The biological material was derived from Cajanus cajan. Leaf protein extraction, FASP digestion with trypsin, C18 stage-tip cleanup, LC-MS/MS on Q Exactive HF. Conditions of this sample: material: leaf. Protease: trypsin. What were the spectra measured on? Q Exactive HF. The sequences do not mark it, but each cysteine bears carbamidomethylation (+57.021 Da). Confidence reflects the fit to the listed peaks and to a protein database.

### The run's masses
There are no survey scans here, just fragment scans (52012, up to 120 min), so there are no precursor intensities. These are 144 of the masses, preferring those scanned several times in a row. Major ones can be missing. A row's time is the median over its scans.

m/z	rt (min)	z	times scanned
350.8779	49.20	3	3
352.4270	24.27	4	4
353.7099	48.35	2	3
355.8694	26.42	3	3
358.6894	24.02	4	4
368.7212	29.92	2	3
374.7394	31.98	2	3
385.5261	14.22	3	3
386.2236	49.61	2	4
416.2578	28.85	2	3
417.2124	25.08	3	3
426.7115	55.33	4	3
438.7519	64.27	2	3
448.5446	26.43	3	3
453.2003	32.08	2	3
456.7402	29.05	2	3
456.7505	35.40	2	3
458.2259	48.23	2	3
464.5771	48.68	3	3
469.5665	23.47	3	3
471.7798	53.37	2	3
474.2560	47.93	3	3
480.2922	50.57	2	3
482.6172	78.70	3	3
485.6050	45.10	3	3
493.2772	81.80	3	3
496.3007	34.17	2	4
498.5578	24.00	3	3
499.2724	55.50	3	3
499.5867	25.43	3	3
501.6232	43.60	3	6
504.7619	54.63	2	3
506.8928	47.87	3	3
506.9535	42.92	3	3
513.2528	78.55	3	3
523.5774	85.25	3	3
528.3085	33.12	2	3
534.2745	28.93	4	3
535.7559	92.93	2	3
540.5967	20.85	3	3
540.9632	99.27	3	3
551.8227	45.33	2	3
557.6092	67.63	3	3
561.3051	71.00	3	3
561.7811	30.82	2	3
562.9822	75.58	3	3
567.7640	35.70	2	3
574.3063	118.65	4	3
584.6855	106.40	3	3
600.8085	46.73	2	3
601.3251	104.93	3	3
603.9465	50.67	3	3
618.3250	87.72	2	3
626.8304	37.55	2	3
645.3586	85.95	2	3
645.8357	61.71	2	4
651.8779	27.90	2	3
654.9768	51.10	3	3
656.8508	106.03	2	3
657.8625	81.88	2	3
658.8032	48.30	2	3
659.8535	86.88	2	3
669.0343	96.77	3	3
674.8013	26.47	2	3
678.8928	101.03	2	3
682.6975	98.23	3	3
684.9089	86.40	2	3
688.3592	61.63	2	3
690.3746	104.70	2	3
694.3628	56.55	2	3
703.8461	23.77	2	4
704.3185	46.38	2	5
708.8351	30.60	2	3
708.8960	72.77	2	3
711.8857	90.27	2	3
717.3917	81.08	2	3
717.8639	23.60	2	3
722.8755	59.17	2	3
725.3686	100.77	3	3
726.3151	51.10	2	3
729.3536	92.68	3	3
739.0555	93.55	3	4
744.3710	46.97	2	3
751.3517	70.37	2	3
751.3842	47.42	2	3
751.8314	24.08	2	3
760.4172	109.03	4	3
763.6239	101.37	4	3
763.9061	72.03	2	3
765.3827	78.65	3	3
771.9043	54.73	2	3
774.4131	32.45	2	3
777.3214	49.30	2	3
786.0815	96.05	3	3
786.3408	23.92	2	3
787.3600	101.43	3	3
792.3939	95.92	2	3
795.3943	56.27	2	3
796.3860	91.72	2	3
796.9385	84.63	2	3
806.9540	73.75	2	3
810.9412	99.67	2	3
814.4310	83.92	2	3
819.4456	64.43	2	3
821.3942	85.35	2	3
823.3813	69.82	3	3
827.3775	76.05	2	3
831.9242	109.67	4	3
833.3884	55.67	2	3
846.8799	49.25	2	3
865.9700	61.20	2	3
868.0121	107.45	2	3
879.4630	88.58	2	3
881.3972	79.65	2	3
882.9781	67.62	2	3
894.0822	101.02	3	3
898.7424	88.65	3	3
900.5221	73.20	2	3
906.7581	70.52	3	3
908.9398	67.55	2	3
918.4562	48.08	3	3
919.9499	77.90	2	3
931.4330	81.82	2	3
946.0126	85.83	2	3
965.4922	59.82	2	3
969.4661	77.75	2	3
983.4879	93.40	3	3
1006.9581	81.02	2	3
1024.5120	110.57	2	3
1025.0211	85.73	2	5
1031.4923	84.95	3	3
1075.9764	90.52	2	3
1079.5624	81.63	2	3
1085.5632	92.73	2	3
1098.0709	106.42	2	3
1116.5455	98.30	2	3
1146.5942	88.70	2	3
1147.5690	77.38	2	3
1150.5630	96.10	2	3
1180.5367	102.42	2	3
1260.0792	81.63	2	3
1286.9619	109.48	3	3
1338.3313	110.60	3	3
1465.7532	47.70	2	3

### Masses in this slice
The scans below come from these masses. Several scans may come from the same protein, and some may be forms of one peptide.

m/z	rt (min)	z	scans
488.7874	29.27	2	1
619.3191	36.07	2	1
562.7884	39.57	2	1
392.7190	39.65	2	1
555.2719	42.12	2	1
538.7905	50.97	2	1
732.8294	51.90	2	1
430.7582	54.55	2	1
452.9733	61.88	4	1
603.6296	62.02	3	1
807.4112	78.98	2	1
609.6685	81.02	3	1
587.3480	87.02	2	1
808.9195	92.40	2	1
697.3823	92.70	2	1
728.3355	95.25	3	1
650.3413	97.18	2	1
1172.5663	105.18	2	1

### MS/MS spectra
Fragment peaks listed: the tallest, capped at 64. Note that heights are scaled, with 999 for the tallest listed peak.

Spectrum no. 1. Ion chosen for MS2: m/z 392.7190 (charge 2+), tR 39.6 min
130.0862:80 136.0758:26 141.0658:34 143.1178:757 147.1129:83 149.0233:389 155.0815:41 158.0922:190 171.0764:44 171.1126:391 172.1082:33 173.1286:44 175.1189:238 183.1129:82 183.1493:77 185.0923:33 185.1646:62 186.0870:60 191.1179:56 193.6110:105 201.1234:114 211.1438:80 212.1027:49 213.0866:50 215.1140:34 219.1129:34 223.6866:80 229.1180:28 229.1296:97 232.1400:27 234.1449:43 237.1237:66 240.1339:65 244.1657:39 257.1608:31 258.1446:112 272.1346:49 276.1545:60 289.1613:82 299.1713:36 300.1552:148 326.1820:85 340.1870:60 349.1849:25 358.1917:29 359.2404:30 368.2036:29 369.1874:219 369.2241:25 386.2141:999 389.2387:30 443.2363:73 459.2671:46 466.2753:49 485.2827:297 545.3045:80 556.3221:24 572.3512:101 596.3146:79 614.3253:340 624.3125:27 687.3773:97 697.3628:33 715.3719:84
Identified fragments:
y1 175.1189
y2 232.1400
y3 289.1613
y4 386.2141
y4 2+ 193.6110
y5 485.2827
y6 614.3253
b2 171.1126
b3 300.1552
y1-NH3 158.0922
y2-NH3 215.1140
y3-NH3 272.1346
y4-H2O 368.2036
y4-NH3 369.1874
y6-H2O 596.3146
a2 143.1178
internal PG 155.0815
internal EV-CO 201.1234
internal PGG 212.1027
internal EV 229.1180
Top candidate: GLEVPGGR
Reliability: very high
Next best: none close
From: Polygalacturonase (KK1_035053, A0A151RLN2)

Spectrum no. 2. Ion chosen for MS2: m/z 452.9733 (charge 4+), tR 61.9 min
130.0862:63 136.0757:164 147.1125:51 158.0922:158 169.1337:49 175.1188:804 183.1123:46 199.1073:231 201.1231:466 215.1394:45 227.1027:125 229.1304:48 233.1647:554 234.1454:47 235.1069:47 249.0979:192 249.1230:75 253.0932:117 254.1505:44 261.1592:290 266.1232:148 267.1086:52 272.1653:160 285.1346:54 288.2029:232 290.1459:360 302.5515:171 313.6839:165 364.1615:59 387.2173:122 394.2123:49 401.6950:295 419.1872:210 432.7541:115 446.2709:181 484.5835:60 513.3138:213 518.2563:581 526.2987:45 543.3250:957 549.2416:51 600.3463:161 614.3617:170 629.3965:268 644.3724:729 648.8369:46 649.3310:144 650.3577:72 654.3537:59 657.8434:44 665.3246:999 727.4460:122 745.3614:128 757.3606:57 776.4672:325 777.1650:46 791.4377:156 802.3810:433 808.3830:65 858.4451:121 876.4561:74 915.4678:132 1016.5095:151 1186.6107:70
Identified fragments:
y1 175.1188
y2 290.1459
y3 419.1872
y4 518.2563
y5 665.3246
y6 802.3810
y6 2+ 401.6950
y7 915.4678
y8 1016.5095
y10 1186.6107
y11 2+ 657.8434
y12 3+ 484.5835
y1-NH3 158.0922
y11-H2O 2+ 648.8369
y11-NH3 2+ 649.3310
internal PEH 364.1615
internal PEHQG 549.2416
Top candidate: MPEHQGLTLHFVEDR
Reliability: very high
Next best: none close
From: Uncharacterized protein (KK1_018809, A0A151TAY7)

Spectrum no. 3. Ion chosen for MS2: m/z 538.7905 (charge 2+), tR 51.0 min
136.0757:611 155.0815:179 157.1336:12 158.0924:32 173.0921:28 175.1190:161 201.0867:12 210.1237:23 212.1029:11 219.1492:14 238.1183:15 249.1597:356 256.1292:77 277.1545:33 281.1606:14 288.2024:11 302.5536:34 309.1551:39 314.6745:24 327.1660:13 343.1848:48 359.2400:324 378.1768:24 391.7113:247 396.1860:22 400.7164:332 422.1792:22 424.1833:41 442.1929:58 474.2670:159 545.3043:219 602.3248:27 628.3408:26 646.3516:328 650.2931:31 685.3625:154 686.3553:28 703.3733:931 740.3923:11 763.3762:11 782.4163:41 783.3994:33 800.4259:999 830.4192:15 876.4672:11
Identified fragments:
y1 175.1190
y2 288.2024
y3 359.2400
y4 474.2670
y5 545.3043
y6 646.3516
y7 703.3733
y8 800.4259
y8 2+ 400.7164
b2 277.1545
y1-NH3 158.0924
y6-H2O 628.3408
y6-H2O 2+ 314.6745
y7-H2O 685.3625
y7-H2O 2+ 343.1848
y8-H2O 782.4163
y8-NH3 783.3994
y8-H2O 2+ 391.7113
a2 249.1597
internal PG 155.0815
internal TA 173.0921
internal PGT-H2O 238.1183
internal PGT 256.1292
internal PGTA 327.1660
internal PGTAD 442.1929
imm(Y) 136.0757
Top candidate: LYPGTADALR
Reliability: very high
Next best: none close
From: Uncharacterized protein (KK1_018809, A0A151TAY7)

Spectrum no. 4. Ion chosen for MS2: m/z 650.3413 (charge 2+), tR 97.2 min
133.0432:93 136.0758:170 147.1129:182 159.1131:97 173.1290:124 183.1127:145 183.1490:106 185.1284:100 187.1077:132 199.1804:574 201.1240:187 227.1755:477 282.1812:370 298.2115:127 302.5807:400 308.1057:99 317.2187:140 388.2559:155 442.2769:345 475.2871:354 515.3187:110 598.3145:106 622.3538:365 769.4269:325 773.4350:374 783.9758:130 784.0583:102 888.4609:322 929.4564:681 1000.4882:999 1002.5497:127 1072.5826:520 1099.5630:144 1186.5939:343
Identified fragments:
y1 147.1129
y3 317.2187
y4 388.2559
y5 475.2871
y6 622.3538
y7 769.4269
y8 929.4564
y9 1000.4882
y10 1099.5630
y11 1186.5939
b2 201.1240
b2-H2O 183.1127
b3-H2O 282.1812
a2 173.1290
internal SV-CO 159.1131
internal SV 187.1077
internal CF 308.1057
imm(C(cam)) 133.0432
Top candidate: ISVACFFSAGLK
Reliability: very high
Next best: none close
From: 1-aminocyclopropane-1-carboxylate oxidase isogeny 1 (KK1_041687, A0A151R3R0)

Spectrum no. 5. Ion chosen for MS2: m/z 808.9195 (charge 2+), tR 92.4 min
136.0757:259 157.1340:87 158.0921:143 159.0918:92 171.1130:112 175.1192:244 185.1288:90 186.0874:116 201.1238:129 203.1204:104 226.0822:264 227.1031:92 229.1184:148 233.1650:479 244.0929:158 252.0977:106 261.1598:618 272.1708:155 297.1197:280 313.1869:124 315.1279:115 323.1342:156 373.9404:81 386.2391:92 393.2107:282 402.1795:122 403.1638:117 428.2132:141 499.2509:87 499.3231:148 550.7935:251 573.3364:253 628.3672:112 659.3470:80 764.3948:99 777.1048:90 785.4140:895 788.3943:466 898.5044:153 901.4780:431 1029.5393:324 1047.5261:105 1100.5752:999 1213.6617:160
Identified fragments:
b4 386.2391
b5 499.3231
b6 628.3672
b7 788.3943
b8 901.4780
b9 1029.5393
b10 1100.5752
b10 2+ 550.7935
b11 1213.6617
b14 2+ 764.3948
y5-H2O 499.2509
internal ENA-H2O 297.1197
internal IQA 313.1869
internal ENA 315.1279
internal CIQ 402.1795
internal LEC 403.1638
internal AIEN 428.2132
Top candidate: KASVLECIQAIENAA
Reliability: very high
Next best: none close
From: Uncharacterized protein (KK1_044294, A0A151QWM9)

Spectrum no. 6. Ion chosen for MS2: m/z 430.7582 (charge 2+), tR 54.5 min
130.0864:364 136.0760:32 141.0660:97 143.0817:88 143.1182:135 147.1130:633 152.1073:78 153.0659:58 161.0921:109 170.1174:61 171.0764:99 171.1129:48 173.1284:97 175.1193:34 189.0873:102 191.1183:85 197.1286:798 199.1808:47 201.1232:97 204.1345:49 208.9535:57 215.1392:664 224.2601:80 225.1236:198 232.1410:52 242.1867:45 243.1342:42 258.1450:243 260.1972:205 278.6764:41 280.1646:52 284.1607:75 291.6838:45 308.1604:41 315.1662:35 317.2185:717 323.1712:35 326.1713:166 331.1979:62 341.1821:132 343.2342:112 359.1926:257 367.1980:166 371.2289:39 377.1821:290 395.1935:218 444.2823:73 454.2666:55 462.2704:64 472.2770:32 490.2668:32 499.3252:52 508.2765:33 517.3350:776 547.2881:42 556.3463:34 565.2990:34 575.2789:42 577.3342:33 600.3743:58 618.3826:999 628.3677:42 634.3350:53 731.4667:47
Identified fragments:
y1 147.1130
y2 260.1972
y3 317.2185
y5 517.3350
y6 618.3826
y7 731.4667
b2 243.1342
y1-NH3 130.0864
y2-H2O 242.1867
y5-H2O 499.3252
y6-H2O 600.3743
b2-H2O 225.1236
b3-H2O 326.1713
a2 215.1392
internal LG-CO 143.1182
internal TS-CO 161.0921
internal TS-H2O 171.0764
internal LG 171.1129
internal SL-CO 173.1284
internal TS 189.0873
internal SL 201.1232
internal SLG 258.1450
internal TSLG 359.1926
internal SLGI 371.2289
Top candidate: ELTSLGIK
Reliability: very high
Next best: none close
From: Uncharacterized protein (KK1_044294, A0A151QWM9)

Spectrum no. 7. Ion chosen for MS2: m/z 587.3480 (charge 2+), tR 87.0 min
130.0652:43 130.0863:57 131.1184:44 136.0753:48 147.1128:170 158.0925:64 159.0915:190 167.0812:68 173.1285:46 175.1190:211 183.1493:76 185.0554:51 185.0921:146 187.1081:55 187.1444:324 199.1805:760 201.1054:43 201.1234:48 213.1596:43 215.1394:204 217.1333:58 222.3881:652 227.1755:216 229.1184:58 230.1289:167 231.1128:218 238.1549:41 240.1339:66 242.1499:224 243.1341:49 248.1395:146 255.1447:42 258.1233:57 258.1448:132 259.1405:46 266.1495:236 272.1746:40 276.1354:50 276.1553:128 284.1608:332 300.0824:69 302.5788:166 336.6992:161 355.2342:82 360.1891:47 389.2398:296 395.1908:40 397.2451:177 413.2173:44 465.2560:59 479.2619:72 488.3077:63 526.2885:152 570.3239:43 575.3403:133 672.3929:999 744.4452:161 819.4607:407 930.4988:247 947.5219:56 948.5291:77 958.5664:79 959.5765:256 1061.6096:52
Identified fragments:
y1 147.1128
y2 276.1553
y3 389.2398
y4 488.3077
y5 575.3403
y6 672.3929
y6 2+ 336.6992
y7 819.4607
y8 947.5219
b2 227.1755
b3 355.2342
y1-NH3 130.0863
y2-H2O 258.1448
y8-NH3 930.4988
y8-H2O 2+ 465.2560
a2 199.1805
internal PS-H2O 167.0812
internal PS 185.0921
internal SV 187.1081
internal VL 213.1596
internal LE-CO 215.1394
internal LQ 242.1499
internal LE 243.1341
internal QF-CO 248.1395
internal PSV-H2O 266.1495
internal QF 276.1354
internal PSV 284.1608
internal PSVL 397.2451
internal PSVLE 526.2885
Top candidate: LLQFPSVLEK
Reliability: very high
Next best: none close
From: ATPase ASNA1 isogeny (KK1_021180, A0A151UCD6)

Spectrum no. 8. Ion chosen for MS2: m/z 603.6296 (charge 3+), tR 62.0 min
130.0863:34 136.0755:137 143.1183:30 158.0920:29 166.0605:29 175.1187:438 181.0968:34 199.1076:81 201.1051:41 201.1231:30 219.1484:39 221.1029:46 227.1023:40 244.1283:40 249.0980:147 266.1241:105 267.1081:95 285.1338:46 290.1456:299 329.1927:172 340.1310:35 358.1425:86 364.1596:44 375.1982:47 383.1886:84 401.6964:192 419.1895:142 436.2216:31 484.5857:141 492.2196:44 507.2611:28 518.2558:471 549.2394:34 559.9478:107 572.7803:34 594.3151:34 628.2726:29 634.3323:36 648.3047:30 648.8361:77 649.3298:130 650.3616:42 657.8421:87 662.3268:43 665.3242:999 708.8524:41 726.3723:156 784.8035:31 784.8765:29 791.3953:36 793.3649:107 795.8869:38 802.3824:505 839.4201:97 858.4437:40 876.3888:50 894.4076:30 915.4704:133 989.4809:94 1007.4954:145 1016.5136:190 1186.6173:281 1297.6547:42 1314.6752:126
The same neutral mass as scan 2, in a different charge state and at about the same time. The peaks in common include scan 2's y5, y6, y6 2+, y7, y8, y10, y11 2+ and y12 3+.
Identified fragments:
y1 175.1187
y2 290.1456
y3 419.1895
y4 518.2558
y5 665.3242
y6 802.3824
y6 2+ 401.6964
y7 915.4704
y8 1016.5136
y10 1186.6173
y11 1314.6752
y11 2+ 657.8421
y12 2+ 726.3723
y12 3+ 484.5857
y14 2+ 839.4201
y14 3+ 559.9478
b3 358.1425
b7 793.3649
b8 894.4076
b9 1007.4954
b10 2+ 572.7803
y1-NH3 158.0920
y11-NH3 1297.6547
y11-H2O 2+ 648.8361
y11-NH3 2+ 649.3298
b3-H2O 340.1310
b9-H2O 989.4809
a2 201.1051
internal PE-CO 199.1076
internal PE 227.1023
internal EH-H2O 249.0980
internal HQ 266.1241
internal EH 267.1081
internal HF 285.1338
internal PEH 364.1596
internal PEHQ 492.2196
internal PEHQG 549.2394
internal PEHQGL 662.3268
Top candidate: MPEHQGLTLHFVEDR
Reliability: very high
Next best: none close
From: Uncharacterized protein (KK1_018809, A0A151TAY7)

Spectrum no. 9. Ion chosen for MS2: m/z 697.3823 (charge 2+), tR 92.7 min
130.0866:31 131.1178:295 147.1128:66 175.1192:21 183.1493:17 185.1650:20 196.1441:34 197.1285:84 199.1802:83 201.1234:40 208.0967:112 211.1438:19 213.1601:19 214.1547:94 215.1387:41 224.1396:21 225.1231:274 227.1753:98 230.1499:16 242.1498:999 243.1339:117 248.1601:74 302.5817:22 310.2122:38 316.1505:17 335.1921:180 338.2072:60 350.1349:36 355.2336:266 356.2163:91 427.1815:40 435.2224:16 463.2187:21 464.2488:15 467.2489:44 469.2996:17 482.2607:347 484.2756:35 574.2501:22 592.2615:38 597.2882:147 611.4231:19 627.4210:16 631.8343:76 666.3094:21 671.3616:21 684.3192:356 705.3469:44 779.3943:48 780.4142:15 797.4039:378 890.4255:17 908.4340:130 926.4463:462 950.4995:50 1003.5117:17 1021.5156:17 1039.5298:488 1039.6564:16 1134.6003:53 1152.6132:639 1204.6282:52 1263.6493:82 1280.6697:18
Identified fragments:
y1 147.1128
y2 248.1601
y3 335.1921
y4 482.2607
y5 597.2882
y6 684.3192
y7 797.4039
y8 926.4463
y9 1039.5298
y10 1152.6132
y11 1280.6697
b2 242.1498
b3 355.2336
y1-NH3 130.0866
y2-H2O 230.1499
y4-H2O 464.2488
y6-H2O 666.3094
y7-H2O 779.3943
y8-H2O 908.4340
y9-H2O 1021.5156
y10-H2O 1134.6003
y11-NH3 1263.6493
y11-H2O 2+ 631.8343
b2-H2O 224.1396
b2-NH3 225.1231
b3-NH3 338.2072
a2 214.1547
internal LL-CO 199.1802
internal LS 201.1234
internal LE-CO 215.1387
internal LL 227.1753
internal LE 243.1339
internal LSD 316.1505
internal SDF 350.1349
internal LLE 356.2163
internal LSDF 463.2187
internal LLEL 469.2996
internal QLLE 484.2756
Top candidate: IQLLELSDFSTK
Reliability: very high
Next best: none close
From: Uncharacterized protein (KK1_018809, A0A151TAY7)

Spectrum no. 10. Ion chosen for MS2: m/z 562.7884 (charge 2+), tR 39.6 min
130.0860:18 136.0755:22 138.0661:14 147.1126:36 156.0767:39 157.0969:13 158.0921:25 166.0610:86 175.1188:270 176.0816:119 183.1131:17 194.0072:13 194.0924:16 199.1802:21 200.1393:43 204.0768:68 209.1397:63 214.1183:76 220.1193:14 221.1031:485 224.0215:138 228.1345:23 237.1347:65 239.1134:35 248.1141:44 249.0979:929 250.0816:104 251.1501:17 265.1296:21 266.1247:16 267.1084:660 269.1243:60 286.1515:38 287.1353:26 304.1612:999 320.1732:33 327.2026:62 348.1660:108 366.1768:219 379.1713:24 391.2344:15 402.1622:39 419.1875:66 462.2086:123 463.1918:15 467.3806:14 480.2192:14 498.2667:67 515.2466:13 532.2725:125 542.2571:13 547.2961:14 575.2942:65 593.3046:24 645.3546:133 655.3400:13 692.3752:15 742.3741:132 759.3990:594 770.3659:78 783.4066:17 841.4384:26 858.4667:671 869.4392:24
Identified fragments:
y1 175.1188
y2 304.1612
y3 419.1875
y4 532.2725
y5 645.3546
y6 759.3990
y7 858.4667
y8 2+ 498.2667
b2 267.1084
b3 366.1768
b4 480.2192
b5 593.3046
y1-NH3 158.0921
y2-H2O 286.1515
y2-NH3 287.1353
y3-NH3 402.1622
y4-NH3 515.2466
y6-NH3 742.3741
y7-NH3 841.4384
b2-H2O 249.0979
b3-H2O 348.1660
b4-H2O 462.2086
b4-NH3 463.1918
b5-H2O 575.2942
a2 239.1134
internal NL-CO 200.1393
internal HV-CO 209.1397
internal VN 214.1183
internal NL 228.1345
internal HV 237.1347
internal VNL 327.2026
Top candidate: EHVNLIDER
Reliability: very high
Next best: none close
From: Uncharacterized protein (KK1_044294, A0A151QWM9)

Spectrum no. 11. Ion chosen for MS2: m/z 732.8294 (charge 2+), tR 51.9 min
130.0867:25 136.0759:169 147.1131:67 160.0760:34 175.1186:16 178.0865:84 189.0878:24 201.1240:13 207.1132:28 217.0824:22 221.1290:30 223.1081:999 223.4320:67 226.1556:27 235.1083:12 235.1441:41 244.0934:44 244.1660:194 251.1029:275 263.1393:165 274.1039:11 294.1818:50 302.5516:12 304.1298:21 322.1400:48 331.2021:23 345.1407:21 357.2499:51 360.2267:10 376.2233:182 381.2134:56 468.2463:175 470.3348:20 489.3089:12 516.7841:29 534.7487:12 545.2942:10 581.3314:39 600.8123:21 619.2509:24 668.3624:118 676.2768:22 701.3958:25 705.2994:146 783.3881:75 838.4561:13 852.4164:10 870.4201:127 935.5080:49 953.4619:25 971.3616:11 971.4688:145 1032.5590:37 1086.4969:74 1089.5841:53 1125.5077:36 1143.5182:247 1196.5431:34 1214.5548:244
Identified fragments: none made
Top candidate: no peptide assigned
Some peaks fit a peptide that may have been co-isolated: TFQGPPHGIQVER/2 at m/z 733.38, with y1 175.1186, y6 701.3958, y7 838.4561, y8 935.5080, y9 1032.5590, y10 1089.5841

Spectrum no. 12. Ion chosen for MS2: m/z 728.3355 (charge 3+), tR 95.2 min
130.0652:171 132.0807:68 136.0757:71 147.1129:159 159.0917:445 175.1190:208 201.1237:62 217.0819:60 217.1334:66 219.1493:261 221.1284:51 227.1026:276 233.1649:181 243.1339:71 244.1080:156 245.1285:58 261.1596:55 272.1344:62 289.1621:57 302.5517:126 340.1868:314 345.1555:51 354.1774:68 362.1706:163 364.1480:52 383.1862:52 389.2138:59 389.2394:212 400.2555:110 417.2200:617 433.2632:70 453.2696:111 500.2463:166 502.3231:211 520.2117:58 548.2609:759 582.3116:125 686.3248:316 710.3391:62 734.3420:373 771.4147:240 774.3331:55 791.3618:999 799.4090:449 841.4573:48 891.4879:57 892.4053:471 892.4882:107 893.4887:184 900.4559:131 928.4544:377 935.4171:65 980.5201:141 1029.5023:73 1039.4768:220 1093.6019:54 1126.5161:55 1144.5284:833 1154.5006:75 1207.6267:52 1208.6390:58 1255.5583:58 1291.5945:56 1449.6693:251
Identified fragments:
y1 175.1190
y2 289.1621
y4 417.2200
y5 548.2609
y6 734.3420
y7 791.3618
y8 892.4053
y9 1039.4768
y10 1154.5006
y11 1255.5583
b4 500.2463
b5 686.3248
b6 799.4090
b7 928.4544
b8 1029.5023
b9 1144.5284
b10 1291.5945
b12 1449.6693
y2-NH3 272.1344
y7-NH3 774.3331
b3-NH3 354.1774
b9-H2O 1126.5161
a6 771.4147
a7 900.4559
internal TD 217.0819
internal LE 243.1339
internal GW 244.1080
internal TGW 345.1555
internal TDF 364.1480
imm(W) 159.0917
Top candidate: VRDEWLETDFTGWMGANR
Reliability: very high
Next best: none close
From: Uncharacterized protein (KK1_018809, A0A151TAY7)

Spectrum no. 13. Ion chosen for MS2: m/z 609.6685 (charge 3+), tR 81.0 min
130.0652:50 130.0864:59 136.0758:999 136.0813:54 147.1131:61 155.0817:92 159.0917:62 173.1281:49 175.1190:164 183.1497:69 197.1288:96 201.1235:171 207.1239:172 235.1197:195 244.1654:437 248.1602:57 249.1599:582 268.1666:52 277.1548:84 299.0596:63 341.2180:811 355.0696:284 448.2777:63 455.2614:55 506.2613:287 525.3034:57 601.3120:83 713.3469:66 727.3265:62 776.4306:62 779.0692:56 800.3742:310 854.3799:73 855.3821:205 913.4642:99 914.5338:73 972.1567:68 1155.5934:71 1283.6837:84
Identified fragments:
y1 147.1131
y2 244.1654
y3 341.2180
y4 455.2614
y6 713.3469
y7 800.3742
y8 913.4642
y10 1155.5934
y11 1283.6837
b2 277.1548
b8 914.5338
y1-NH3 130.0864
a2 249.1599
internal GP 155.0817
internal LS-CO 173.1281
internal LS 201.1235
internal GPI 268.1666
imm(Y) 136.0758
Top candidate: LYGPIKELLSEENPPK
Reliability: very high
Next best: none close
From: 1-aminocyclopropane-1-carboxylate oxidase isogeny 1 (KK1_041687, A0A151R3R0)

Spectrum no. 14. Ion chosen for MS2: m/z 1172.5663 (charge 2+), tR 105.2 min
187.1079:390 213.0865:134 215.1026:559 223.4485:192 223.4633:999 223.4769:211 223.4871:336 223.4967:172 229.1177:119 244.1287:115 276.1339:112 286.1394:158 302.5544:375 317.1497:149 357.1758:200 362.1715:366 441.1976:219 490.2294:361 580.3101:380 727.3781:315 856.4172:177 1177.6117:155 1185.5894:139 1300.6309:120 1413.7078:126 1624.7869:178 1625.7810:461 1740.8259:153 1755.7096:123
Identified fragments: none made
Top candidate: unidentified

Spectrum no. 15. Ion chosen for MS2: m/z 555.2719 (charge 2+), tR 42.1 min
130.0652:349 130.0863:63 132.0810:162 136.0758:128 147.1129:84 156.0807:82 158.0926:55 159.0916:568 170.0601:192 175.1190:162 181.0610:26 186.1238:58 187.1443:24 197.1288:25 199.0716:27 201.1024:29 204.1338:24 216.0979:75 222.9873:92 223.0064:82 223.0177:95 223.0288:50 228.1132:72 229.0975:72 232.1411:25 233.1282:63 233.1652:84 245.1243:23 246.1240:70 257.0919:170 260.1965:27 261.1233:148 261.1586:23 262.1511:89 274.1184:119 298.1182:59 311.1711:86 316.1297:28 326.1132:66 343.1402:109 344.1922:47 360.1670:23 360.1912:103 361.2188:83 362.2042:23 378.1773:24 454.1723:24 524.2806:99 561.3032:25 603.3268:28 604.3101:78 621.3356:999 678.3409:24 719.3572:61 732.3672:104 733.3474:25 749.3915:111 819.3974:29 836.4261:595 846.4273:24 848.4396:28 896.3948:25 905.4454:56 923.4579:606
Identified fragments:
y1 175.1190
y2 262.1511
y3 361.2188
y4 524.2806
y5 621.3356
y5 2+ 311.1711
y6 749.3915
y7 836.4261
y8 923.4579
b2 274.1184
y1-NH3 158.0926
y2-NH3 245.1243
y3-NH3 344.1922
y5-H2O 603.3268
y5-NH3 604.3101
y6-NH3 732.3672
y7-NH3 819.3974
y8-H2O 905.4454
b3-H2O 343.1402
a2 246.1240
internal SQ 216.0979
internal PY-CO 233.1282
internal PY 261.1233
internal PYV 360.1912
imm(Y) 136.0758
imm(W) 159.0916
Top candidate: WSSQPYVSR
Reliability: very high
Next best: none close
From: Uncharacterized protein (KK1_044294, A0A151QWM9)

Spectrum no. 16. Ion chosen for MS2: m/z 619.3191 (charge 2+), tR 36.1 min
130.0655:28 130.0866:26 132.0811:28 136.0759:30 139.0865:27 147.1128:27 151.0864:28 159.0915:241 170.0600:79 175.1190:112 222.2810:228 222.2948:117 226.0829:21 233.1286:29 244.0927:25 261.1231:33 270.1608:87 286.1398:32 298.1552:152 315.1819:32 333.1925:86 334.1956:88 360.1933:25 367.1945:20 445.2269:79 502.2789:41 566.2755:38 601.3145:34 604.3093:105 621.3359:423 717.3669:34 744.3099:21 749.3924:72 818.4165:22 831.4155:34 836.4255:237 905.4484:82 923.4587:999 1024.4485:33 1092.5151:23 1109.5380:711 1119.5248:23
Against scan 15, the neutral mass is about 128.09 Da heavier. Recurring here: that scan's y1, y5, y6, y7 and y8.
Identified fragments:
y1 175.1190
y5 621.3359
y6 749.3924
y7 836.4255
y8 923.4587
y9 1109.5380
b2 315.1819
y5-NH3 604.3093
y7-H2O 818.4165
y8-H2O 905.4484
y9-NH3 1092.5151
b2-NH3 298.1552
internal PY-CO 233.1286
internal PY 261.1231
internal PYV 360.1933
imm(Y) 136.0759
imm(W) 159.0915
Top candidate: KWSSQPYVSR
Reliability: very high
Next best: none close
From: Uncharacterized protein (KK1_044294, A0A151QWM9)

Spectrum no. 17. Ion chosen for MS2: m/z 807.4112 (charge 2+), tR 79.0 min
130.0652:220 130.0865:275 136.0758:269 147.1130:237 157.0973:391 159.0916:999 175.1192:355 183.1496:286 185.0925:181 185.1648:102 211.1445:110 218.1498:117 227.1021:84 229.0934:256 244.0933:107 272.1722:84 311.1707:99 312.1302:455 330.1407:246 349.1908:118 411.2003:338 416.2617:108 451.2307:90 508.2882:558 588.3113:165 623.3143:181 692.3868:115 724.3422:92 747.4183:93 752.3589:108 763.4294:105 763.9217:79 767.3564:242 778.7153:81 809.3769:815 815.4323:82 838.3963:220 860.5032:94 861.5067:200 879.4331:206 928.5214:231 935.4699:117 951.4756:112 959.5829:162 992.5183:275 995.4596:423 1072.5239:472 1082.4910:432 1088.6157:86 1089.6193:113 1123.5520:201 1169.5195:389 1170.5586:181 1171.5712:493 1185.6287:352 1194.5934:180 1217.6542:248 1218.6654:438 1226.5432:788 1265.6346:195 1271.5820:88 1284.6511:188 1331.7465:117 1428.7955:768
Identified fragments:
y1 147.1130
y2 218.1498
y3 349.1908
y9 935.4699
y10 1072.5239
b2 229.0934
b3 330.1407
b8 879.4331
b9 992.5183
b10 1123.5520
b11 1194.5934
b12 1265.6346
y1-NH3 130.0865
b3-H2O 312.1302
b4-H2O 411.2003
internal IHEA 451.2307
Top candidate: NNTVIHEALMAAMAK
Reliability: very high
Next best: none close
From: Uncharacterized protein (KK1_044294, A0A151QWM9)

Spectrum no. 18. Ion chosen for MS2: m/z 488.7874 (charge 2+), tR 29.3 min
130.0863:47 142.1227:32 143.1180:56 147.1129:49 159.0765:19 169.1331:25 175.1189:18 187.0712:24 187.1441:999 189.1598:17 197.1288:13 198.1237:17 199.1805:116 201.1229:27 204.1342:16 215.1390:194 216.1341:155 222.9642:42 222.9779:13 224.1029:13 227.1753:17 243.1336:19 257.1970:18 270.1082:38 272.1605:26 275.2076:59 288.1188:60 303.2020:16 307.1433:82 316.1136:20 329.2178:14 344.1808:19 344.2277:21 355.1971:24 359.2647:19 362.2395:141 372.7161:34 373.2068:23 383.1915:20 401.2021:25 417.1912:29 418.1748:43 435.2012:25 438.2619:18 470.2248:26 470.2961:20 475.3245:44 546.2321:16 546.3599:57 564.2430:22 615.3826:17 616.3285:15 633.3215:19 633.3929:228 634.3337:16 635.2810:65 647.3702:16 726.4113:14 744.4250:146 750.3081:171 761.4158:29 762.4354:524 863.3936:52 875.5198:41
Identified fragments:
y1 147.1129
y2 275.2076
y3 362.2395
y4 475.3245
y5 546.3599
y6 633.3929
y7 762.4354
y8 875.5198
y8 2+ 438.2619
b2 215.1390
b3 344.1808
y1-NH3 130.0863
y2-H2O 257.1970
y3-H2O 344.2277
y6-H2O 615.3826
y7-H2O 744.4250
y7-H2O 2+ 372.7161
y7-NH3 2+ 373.2068
b2-H2O 197.1288
a2 187.1441
internal SA 159.0765
internal SK-H2O 198.1237
internal IS 201.1229
internal SK 216.1341
internal LE 243.1336
internal ESA-H2O 270.1082
internal SAI 272.1605
internal ESA 288.1188
internal ISK 329.2178
internal LESA 401.2021
Top candidate: TLESAISKK
Reliability: very high
Next best: none close
From: Uncharacterized protein (KK1_044294, A0A151QWM9)
Further peaks fit a co-eluting peptide: ILDAEQCK/2 at m/z 488.74, with b2 227.1753, y2 307.1433, y3 435.2012, y4 564.2430, y5 635.2810, y6 750.3081, y7 863.3936

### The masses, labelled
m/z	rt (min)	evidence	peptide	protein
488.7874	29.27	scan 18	TLESAISKK	Uncharacterized protein (A0A151QWM9)
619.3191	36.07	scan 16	KWSSQPYVSR	Uncharacterized protein (A0A151QWM9)
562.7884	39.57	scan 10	EHVNLIDER	Uncharacterized protein (A0A151QWM9)
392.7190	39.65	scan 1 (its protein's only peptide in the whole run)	GLEVPGGR	Polygalacturonase (A0A151RLN2) (rests on one peptide)
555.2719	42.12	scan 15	WSSQPYVSR	Uncharacterized protein (A0A151QWM9)
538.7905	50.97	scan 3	LYPGTADALR	Uncharacterized protein (A0A151TAY7)
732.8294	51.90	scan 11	unassigned	-
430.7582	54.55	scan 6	ELTSLGIK	Uncharacterized protein (A0A151QWM9)
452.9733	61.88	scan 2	MPEHQGLTLHFVEDR	Uncharacterized protein (A0A151TAY7)
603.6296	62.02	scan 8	MPEHQGLTLHFVEDR	Uncharacterized protein (A0A151TAY7)
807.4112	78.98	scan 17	NNTVIHEALMAAMAK	Uncharacterized protein (A0A151QWM9)
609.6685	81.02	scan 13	LYGPIKELLSEENPPK	1-aminocyclopropane-1-carboxylate oxidase isogeny 1 (A0A151R3R0)
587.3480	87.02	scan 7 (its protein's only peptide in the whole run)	LLQFPSVLEK	ATPase ASNA1 isogeny (A0A151UCD6) (rests on one peptide)
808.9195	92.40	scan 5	KASVLECIQAIENAA	Uncharacterized protein (A0A151QWM9)
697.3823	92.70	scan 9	IQLLELSDFSTK	Uncharacterized protein (A0A151TAY7)
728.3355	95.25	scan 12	VRDEWLETDFTGWMGANR	Uncharacterized protein (A0A151TAY7)
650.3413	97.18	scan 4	ISVACFFSAGLK	1-aminocyclopropane-1-carboxylate oxidase isogeny 1 (A0A151R3R0)
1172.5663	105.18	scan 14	unassigned	-

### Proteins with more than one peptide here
- Scans 2, 3, 8, 9 and 12: 4 peptides of Uncharacterized protein (KK1_018809, A0A151TAY7). These scans cover residues 122-149, 201-215 and 255-266 of its 268 residues.
- Scans 4 and 13: 2 peptides of 1-aminocyclopropane-1-carboxylate oxidase isogeny 1 (KK1_041687, A0A151R3R0). These scans cover residues 195-206 and 211-226 of its 255 residues.
- Scans 5, 6, 10, 15, 16, 17 and 18: 7 peptides of Uncharacterized protein (KK1_044294, A0A151QWM9). These scans cover residues 51-59, 79-88, 95-102, 212-220 and 299-328 of its 328 residues.